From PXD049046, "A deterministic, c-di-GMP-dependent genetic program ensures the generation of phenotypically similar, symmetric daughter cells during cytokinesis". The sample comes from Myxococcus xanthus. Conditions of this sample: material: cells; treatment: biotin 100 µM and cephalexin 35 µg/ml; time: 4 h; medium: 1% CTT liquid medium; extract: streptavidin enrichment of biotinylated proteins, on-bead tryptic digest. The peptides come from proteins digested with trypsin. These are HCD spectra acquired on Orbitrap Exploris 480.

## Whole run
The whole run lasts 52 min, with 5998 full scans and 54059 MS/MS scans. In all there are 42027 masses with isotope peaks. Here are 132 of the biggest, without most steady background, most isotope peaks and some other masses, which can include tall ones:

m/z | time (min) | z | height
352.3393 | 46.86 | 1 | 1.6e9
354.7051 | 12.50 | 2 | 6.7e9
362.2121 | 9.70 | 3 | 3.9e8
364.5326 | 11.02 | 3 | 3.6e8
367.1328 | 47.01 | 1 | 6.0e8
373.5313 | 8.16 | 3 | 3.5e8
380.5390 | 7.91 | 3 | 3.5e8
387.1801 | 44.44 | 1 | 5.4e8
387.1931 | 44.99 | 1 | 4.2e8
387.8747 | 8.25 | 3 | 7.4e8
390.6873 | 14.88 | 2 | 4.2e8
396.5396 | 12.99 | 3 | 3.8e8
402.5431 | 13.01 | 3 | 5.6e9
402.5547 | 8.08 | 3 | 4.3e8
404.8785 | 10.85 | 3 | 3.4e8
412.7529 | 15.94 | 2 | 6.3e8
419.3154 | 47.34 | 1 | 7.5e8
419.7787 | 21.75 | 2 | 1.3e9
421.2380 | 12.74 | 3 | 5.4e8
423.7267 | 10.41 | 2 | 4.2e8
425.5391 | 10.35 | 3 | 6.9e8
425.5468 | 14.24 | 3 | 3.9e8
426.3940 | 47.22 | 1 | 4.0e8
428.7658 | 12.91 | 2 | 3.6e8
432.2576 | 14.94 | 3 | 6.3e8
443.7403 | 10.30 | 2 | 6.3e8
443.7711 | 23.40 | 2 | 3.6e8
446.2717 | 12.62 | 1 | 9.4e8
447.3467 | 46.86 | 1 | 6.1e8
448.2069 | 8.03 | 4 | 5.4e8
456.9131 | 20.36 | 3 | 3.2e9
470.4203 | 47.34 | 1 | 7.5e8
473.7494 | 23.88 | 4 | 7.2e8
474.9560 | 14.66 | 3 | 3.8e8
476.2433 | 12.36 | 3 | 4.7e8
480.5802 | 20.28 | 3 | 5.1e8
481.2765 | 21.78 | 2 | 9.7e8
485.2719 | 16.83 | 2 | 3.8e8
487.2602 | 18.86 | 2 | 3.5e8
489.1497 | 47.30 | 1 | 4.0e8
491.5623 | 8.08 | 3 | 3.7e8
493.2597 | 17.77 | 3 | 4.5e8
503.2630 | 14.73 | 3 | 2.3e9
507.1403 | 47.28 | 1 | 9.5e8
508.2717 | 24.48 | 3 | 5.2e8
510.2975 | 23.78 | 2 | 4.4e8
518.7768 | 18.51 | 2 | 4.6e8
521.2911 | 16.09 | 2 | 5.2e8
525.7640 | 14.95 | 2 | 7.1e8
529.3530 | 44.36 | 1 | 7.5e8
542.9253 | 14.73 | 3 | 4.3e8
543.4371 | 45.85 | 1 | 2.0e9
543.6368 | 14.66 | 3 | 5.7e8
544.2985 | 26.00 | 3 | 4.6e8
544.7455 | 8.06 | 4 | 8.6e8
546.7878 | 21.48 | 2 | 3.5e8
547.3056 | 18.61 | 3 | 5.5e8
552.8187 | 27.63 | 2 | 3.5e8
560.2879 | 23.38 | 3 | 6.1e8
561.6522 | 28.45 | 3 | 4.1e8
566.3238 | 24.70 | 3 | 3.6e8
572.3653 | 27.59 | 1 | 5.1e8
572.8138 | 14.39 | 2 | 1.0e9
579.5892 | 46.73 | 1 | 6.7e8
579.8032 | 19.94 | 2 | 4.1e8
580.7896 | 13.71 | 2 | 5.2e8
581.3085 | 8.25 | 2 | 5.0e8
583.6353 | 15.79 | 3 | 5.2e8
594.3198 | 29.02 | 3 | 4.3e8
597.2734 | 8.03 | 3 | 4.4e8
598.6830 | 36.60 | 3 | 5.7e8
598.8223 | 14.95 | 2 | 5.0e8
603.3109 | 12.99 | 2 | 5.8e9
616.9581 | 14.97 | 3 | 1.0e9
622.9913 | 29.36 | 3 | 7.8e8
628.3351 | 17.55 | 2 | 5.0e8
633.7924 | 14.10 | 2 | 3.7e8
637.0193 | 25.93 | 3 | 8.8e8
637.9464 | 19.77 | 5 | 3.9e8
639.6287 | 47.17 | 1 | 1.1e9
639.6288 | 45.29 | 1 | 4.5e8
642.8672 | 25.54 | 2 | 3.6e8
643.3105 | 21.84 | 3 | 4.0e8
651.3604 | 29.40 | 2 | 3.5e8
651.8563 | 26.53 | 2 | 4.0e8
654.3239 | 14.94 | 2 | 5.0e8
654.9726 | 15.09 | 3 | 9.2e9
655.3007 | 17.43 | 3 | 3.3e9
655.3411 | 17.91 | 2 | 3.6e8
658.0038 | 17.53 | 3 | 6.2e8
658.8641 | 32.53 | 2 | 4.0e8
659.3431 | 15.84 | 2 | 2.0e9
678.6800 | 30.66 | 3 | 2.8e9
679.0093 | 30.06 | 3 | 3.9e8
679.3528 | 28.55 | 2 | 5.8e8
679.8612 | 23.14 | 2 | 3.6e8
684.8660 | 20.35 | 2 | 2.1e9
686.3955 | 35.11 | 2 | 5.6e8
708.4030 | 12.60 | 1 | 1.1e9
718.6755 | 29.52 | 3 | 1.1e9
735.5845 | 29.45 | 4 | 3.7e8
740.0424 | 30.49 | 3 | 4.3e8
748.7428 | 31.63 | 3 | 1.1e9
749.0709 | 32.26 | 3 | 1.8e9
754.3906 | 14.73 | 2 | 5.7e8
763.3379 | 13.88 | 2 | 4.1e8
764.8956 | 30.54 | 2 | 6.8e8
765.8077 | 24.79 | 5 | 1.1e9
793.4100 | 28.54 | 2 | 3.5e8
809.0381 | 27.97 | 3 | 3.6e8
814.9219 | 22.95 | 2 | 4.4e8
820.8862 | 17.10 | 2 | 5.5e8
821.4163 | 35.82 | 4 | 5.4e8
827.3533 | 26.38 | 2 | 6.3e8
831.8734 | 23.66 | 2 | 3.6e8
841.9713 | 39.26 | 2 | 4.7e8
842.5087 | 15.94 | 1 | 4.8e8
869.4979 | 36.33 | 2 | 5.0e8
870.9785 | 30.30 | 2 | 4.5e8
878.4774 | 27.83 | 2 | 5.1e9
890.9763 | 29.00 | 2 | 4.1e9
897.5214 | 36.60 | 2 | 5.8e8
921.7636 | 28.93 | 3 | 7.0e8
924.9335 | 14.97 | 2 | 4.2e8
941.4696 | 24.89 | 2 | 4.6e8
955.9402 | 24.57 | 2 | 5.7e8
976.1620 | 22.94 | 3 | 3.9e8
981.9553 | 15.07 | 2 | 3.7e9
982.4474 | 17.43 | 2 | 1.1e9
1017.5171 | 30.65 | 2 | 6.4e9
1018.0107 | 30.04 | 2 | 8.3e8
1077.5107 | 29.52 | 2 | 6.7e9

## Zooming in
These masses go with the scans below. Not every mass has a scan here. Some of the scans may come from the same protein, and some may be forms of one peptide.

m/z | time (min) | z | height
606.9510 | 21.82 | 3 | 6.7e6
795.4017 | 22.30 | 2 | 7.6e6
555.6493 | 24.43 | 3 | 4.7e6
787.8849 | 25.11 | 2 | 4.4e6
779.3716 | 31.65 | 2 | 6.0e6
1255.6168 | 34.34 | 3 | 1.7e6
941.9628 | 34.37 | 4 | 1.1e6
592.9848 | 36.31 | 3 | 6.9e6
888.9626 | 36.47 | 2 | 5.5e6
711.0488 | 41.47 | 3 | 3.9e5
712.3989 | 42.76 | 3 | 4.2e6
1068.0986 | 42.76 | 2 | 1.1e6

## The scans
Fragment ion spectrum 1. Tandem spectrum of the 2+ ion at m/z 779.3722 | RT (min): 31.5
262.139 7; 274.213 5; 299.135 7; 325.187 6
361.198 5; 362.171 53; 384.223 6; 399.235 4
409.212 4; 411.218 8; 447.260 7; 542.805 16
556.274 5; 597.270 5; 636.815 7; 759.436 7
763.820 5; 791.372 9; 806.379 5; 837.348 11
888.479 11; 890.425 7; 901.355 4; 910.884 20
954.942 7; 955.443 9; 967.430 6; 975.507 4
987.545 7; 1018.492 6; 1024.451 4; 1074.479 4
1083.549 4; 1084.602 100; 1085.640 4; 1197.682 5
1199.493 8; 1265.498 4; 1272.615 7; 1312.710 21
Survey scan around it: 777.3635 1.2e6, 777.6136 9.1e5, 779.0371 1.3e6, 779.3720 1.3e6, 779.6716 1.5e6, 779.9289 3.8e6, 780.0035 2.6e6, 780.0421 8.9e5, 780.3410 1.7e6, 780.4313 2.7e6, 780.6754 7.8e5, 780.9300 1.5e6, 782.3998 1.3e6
Peptide: [Gln->pyro-Glu]-QWLEGAVMEEQVR
ID confidence: 90%
Other candidates: none
From: Non-ribosomal peptide synthetase/polyketide synthase (MXAN_3779, Q1D5W2)
Assigned peaks:
597.270  b5
791.372  y6
890.425  y7
1018.492  y9
Likely interfering peptide: FVDLPVESELAIAR [z=2] - b3 362.171, y7 759.436, y8 888.479, y9 987.545, y10 1084.602, y11 1197.682, y12 1312.710

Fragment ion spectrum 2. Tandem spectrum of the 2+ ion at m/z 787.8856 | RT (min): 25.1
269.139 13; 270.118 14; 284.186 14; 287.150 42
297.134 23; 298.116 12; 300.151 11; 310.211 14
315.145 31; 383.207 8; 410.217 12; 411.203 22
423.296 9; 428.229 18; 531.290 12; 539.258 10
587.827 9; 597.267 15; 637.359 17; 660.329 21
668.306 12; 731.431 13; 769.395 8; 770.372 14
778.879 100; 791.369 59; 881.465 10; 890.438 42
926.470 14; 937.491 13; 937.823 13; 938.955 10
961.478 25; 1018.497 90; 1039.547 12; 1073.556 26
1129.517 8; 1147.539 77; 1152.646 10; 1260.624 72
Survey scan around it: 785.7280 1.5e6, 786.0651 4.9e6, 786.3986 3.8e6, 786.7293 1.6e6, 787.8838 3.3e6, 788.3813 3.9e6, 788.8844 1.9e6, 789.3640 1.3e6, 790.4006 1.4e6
Compared with scan 1, this peptide measures about 17.03 Da heavier. Recurring here: that scan's y6, y7 and y9.
Peptide: QWLEGAVMEEQVR
ID confidence: 99%
Other candidates: none
From: Non-ribosomal peptide synthetase/polyketide synthase (MXAN_3779, Q1D5W2)
Assigned peaks:
287.150  a2
297.134  b2-H2O
298.116  b2-NH3
315.145  b2
410.217  b3-H2O
411.203  b3-NH3
428.229  b3
531.290  y4
539.258  b4-H2O
597.267  b5-NH3
660.329  y5
668.306  b6-NH3
778.879  p-H2O 2+
791.369  y6
890.438  y7
961.478  y8
1018.497  y9
1147.539  y10
1260.624  y11
Likely interfering peptide: IPVILLSAHQGVAEK [z=2] - b3 310.211, b4 423.296, y9 926.470, y10 1039.547

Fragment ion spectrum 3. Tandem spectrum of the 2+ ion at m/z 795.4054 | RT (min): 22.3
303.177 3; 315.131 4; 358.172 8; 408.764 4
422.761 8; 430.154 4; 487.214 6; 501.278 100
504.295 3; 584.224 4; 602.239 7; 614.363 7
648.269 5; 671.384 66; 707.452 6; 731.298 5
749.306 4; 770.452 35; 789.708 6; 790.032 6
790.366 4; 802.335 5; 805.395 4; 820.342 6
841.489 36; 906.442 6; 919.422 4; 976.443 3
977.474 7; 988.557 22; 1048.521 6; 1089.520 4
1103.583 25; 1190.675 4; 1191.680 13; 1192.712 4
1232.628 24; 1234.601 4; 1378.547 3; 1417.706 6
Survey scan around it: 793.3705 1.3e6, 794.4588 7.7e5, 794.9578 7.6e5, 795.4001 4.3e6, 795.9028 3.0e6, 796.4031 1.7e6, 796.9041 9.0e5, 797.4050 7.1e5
Peptide: TAGQEDFAVGIPTAGR
ID confidence: 90%
Other candidates: none
From: Non-ribosomal peptide synthetase/polyketide synthase (MXAN_3779, Q1D5W2)
Assigned peaks:
303.177  y3
315.131  int GQE
358.172  b4
430.154  int GQED
487.214  b5
501.278  y5
602.239  b6
614.363  y6
671.384  y7
731.298  b7-H2O
749.306  b7
770.452  y8
802.335  b8-H2O
820.342  b8
841.489  y9
919.422  b9
976.443  b10
988.557  y10
1089.520  b11
1103.583  y11
1232.628  y12
1417.706  y14

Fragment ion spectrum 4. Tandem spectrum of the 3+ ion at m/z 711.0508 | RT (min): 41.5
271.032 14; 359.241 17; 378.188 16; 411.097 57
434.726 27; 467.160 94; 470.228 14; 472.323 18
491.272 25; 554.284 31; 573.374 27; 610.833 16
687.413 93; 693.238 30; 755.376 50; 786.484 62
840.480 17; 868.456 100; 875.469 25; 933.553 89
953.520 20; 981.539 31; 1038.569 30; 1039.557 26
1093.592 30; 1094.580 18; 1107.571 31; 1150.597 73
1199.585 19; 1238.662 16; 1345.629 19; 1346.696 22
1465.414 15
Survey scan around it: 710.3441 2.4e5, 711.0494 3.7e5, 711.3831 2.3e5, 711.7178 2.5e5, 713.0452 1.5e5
Peptide: SRPEVEGLLGC[Carbamidomethyl]FVNTLALR
ID confidence: 99%
Other candidates: none
From: Non-ribosomal peptide synthetase/polyketide synthase (MXAN_3779, Q1D5W2)
Assigned peaks:
359.241  y3
378.188  b7 2+
434.726  b8 2+
470.228  b4
472.323  y4
491.272  b9 2+
573.374  y5
687.413  y6
755.376  b7
786.484  y7
868.456  b8
933.553  y8
981.539  b9
1038.569  b10
1093.592  y9
1150.597  y10

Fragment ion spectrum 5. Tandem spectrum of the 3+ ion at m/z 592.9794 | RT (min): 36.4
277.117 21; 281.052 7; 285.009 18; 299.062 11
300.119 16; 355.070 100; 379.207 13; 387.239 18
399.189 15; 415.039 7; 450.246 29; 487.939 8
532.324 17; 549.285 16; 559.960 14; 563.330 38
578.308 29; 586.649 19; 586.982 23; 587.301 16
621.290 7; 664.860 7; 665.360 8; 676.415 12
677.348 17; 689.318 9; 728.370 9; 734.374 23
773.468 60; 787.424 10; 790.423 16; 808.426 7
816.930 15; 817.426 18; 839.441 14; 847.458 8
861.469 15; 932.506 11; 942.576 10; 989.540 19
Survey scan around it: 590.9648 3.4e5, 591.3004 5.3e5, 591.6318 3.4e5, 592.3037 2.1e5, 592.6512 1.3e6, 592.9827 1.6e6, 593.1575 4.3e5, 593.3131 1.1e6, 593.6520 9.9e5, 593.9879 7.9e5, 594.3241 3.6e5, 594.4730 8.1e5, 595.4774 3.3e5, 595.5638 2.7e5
Peptide: FELPSDVSEPLLAFGR
ID confidence: 99%
Other candidates: none
From: Non-ribosomal peptide synthetase/polyketide synthase (MXAN_3779, Q1D5W2)
Assigned peaks:
277.117  b2
300.119  int PSD
379.207  y3
387.239  y7 2+
399.189  int PSDV
450.246  y4
563.330  y5
587.301  p-NH3 3+
676.415  y6
689.318  b6
773.468  y7
989.540  y9
Likely interfering peptide: KYEAEILAALQSDLSK [z=3] - y5 549.285, b5 621.290, y6 677.348, b6 734.374, b7 847.458, y8 861.469, y9 932.506

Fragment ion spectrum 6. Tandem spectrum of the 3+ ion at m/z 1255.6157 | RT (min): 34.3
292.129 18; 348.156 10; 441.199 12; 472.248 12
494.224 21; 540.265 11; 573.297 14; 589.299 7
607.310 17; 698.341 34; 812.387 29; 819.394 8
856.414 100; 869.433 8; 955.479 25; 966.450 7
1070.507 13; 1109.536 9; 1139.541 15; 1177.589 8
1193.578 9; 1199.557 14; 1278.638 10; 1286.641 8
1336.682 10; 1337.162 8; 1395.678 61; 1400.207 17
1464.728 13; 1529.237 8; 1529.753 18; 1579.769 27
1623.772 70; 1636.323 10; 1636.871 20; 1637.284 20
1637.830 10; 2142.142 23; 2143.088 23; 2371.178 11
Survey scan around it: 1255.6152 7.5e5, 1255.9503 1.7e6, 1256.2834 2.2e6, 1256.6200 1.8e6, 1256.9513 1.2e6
Peptide: TTYQLTEEGAVQLIHAEGSLPMPVEDVPGETPEAR
ID confidence: 90%
Other candidates: none
From: Non-ribosomal peptide synthetase/polyketide synthase (MXAN_3779, Q1D5W2)
Assigned peaks:
292.129  int YQ
348.156  b3-H2O
441.199  int PVED
472.248  y4
494.224  b4
540.265  int PVEDV
573.297  y5
589.299  b5-H2O
607.310  b5
698.341  y13 2+
812.387  y15 2+
819.394  b7-H2O
856.414  y8
869.433  b16-H2O 2+
955.479  y9
966.450  b8
1070.507  y10
1109.536  y21 2+
1193.578  b11
1199.557  y11
1286.641  y24 2+
1395.678  y13
1400.207  y27 2+
1464.728  y28 2+
1529.237  y29 2+
1579.769  y30 2+
1623.772  y15
1636.323  y31 2+

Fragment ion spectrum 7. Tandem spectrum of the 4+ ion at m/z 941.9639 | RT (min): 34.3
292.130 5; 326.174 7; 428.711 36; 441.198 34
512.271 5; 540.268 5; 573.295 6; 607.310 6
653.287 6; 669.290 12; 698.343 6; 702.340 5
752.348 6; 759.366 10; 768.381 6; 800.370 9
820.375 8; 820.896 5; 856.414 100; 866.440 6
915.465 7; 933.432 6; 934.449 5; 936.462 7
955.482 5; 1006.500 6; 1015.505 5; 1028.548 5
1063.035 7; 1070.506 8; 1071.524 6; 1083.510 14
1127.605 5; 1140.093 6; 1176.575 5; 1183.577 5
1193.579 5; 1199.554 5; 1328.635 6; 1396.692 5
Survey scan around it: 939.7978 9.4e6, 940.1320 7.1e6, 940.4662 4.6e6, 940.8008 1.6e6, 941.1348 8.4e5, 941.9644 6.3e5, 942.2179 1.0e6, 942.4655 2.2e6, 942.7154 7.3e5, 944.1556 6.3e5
Same neutral mass as scan 6, at another charge and at about the same time. Shared peaks include that scan's b5, b11, y5, y8, y9, y10, y11 and y13 2+.
Peptide: TTYQLTEEGAVQLIHAEGSLPMPVEDVPGETPEAR
ID confidence: 90%
Other candidates: none
From: Non-ribosomal peptide synthetase/polyketide synthase (MXAN_3779, Q1D5W2)
Assigned peaks:
292.130  int YQ
428.711  y8 2+
441.198  int PVED
540.268  int PVEDV
573.295  y5
607.310  b5
669.290  int PMPVED
698.343  y13 2+
702.340  y6
759.366  y7
820.375  b7-NH3
856.414  y8
934.449  b17-NH3 2+
955.482  y9
1006.500  b19-NH3 2+
1063.035  b20-NH3 2+
1070.506  y10
1071.524  b20 2+
1176.575  b22-H2O 2+
1193.579  b11
1199.554  y11
1396.692  b26-H2O 2+

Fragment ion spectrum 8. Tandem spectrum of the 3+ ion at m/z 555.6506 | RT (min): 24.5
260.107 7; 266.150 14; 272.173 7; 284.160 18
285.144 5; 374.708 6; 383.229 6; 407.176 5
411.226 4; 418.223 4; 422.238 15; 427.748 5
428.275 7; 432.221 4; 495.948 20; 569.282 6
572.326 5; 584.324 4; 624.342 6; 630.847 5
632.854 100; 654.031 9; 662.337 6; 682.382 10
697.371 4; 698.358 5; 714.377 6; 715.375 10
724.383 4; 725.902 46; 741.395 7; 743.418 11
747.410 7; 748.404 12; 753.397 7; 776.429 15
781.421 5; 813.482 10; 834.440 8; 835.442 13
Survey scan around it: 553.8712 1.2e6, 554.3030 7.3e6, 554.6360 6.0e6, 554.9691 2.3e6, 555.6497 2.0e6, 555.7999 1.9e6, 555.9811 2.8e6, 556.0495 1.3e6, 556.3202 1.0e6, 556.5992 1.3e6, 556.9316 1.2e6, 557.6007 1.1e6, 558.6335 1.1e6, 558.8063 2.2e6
Peptide: LTSVPALELPTDRPR
ID confidence: 99%
Other candidates: none
From: Non-ribosomal peptide synthetase/polyketide synthase (MXAN_3779, Q1D5W2)
Assigned peaks:
272.173  y2
284.160  b3-H2O
383.229  b4-H2O
411.226  int PALE
427.748  y7 2+
428.275  y3
584.324  y10 2+
624.342  y11-NH3 2+
632.854  y11 2+
682.382  y12 2+
724.383  y6-NH3
725.902  y13 2+
741.395  y6
776.429  y14 2+

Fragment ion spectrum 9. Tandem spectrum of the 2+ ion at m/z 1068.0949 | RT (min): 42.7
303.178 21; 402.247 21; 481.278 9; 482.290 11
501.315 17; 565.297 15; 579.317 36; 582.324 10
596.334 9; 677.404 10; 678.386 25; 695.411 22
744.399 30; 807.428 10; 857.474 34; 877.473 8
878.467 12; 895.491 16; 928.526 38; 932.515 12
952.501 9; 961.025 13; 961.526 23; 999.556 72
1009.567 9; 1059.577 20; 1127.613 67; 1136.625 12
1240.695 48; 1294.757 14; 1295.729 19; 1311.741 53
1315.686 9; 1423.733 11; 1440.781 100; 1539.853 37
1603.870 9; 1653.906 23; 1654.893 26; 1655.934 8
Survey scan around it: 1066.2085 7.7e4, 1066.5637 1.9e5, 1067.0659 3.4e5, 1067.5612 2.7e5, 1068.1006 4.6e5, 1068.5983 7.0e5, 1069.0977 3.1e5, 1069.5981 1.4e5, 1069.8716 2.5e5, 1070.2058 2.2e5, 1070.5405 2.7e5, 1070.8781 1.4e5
Peptide: LTGPLNVEALQAALNEVVQR
ID confidence: 99%
Other candidates: none
From: Non-ribosomal peptide synthetase/polyketide synthase (MXAN_3779, Q1D5W2)
Assigned peaks:
303.178  y2
402.247  y3
482.290  b5
501.315  y4
579.317  b6-NH3
596.334  b6
677.404  b7-H2O
678.386  b7-NH3
695.411  b7
744.399  y6
807.428  b8-NH3
857.474  y7
877.473  b9-H2O
878.467  b9-NH3
895.491  b9
928.526  y8
932.515  y17 2+
952.501  y18-NH3 2+
961.025  y18 2+
961.526  y18 2+ isotope
999.556  y9
1059.577  p-NH3 2+
1127.613  y10
1136.625  b11
1240.695  y11
1311.741  y12
1423.733  y13-NH3
1440.781  y13
1539.853  y14
1653.906  y15

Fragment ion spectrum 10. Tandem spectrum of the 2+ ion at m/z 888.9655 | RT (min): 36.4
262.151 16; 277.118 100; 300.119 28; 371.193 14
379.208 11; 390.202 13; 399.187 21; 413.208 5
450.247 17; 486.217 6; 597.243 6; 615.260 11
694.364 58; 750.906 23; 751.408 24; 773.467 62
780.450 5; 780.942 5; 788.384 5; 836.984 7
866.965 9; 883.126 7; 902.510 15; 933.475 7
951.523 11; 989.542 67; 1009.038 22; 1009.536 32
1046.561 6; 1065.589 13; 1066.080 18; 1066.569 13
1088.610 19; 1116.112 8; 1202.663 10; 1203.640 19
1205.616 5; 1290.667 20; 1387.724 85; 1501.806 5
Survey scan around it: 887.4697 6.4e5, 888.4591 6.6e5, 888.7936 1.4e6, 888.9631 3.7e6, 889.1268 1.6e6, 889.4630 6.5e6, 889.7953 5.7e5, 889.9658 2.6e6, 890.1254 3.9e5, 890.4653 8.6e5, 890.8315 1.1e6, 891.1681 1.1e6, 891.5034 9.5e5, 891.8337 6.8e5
Same neutral mass as scan 5, in a different charge state and at about the same time. Shared peaks include that scan's b2, y3, y4, y7 and y9.
Peptide: FELPSDVSEPLLAFGR
ID confidence: 99%
Other candidates: none
From: Non-ribosomal peptide synthetase/polyketide synthase (MXAN_3779, Q1D5W2)
Assigned peaks:
277.118  b2
300.119  int PSD
379.208  y3
390.202  b3
399.187  int PSDV
450.247  y4
486.217  int PSDVS
615.260  int PSDVSE
694.364  y13 2+
750.906  y14 2+
751.408  y14 2+ isotope
773.467  y7
788.384  b7
902.510  y8
989.542  y9
1088.610  y10
1203.640  y11
1290.667  y12
1387.724  y13

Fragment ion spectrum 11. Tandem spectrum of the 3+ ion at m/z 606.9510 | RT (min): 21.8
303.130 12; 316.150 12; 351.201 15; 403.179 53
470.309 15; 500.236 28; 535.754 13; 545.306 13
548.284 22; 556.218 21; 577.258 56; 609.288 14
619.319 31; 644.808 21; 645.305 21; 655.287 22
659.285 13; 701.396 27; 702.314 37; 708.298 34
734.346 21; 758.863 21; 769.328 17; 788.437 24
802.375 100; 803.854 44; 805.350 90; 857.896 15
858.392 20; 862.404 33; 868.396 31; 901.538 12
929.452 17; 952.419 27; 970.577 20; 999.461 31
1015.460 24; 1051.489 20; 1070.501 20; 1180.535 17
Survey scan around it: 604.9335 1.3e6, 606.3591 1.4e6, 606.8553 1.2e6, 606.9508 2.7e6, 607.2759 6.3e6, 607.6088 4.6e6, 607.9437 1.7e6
Peptide: SQSLDAFAHQDAPFER
ID confidence: 99%
Other candidates: none
From: Non-ribosomal peptide synthetase/polyketide synthase (MXAN_3779, Q1D5W2)
Assigned peaks:
303.130  b3
316.150  int SLD
500.236  y8 2+
535.754  y9 2+
548.284  y4
609.288  y10 2+
619.319  y5
644.808  y11 2+
645.305  y11 2+ isotope
702.314  y12 2+
734.346  y6
758.863  y13 2+
802.375  y14 2+
857.896  y15-NH3 2+
858.392  y15-NH3 2+ isotope
862.404  y7
999.461  y8
1070.501  y9

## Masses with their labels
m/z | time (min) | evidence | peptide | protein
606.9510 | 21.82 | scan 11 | SQSLDAFAHQDAPFER | Non-ribosomal peptide synthetase/polyketide synthase (Q1D5W2)
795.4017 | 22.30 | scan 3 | TAGQEDFAVGIPTAGR | Non-ribosomal peptide synthetase/polyketide synthase (Q1D5W2)
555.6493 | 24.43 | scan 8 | LTSVPALELPTDRPR | Non-ribosomal peptide synthetase/polyketide synthase (Q1D5W2)
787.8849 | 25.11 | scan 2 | QWLEGAVMEEQVR | Non-ribosomal peptide synthetase/polyketide synthase (Q1D5W2)
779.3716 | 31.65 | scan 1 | [Gln->pyro-Glu]-QWLEGAVMEEQVR | Non-ribosomal peptide synthetase/polyketide synthase (Q1D5W2)
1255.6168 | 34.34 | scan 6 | TTYQLTEEGAVQLIHAEGSLPMPVEDVPGETPEAR | Non-ribosomal peptide synthetase/polyketide synthase (Q1D5W2)
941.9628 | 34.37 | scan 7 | TTYQLTEEGAVQLIHAEGSLPMPVEDVPGETPEAR | Non-ribosomal peptide synthetase/polyketide synthase (Q1D5W2)
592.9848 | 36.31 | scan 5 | FELPSDVSEPLLAFGR | Non-ribosomal peptide synthetase/polyketide synthase (Q1D5W2)
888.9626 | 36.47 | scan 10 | FELPSDVSEPLLAFGR | Non-ribosomal peptide synthetase/polyketide synthase (Q1D5W2)
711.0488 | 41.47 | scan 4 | SRPEVEGLLGC[Carbamidomethyl]FVNTLALR | Non-ribosomal peptide synthetase/polyketide synthase (Q1D5W2)
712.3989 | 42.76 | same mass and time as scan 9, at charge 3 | LTGPLNVEALQAALNEVVQR | Non-ribosomal peptide synthetase/polyketide synthase (Q1D5W2)
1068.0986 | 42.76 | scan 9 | LTGPLNVEALQAALNEVVQR | Non-ribosomal peptide synthetase/polyketide synthase (Q1D5W2)

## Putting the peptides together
- Scans 1, 2, 3, 4, 5, 6, 7, 8, 9, 10 and 11: 8 peptides of Non-ribosomal peptide synthetase/polyketide synthase (MXAN_3779, Q1D5W2). These scans cover residues 8735-8754, 8760-8794, 8884-8896, 8902-8916, 8929-8944, 8965-8999 and 9017-9032 of its 14274 residues.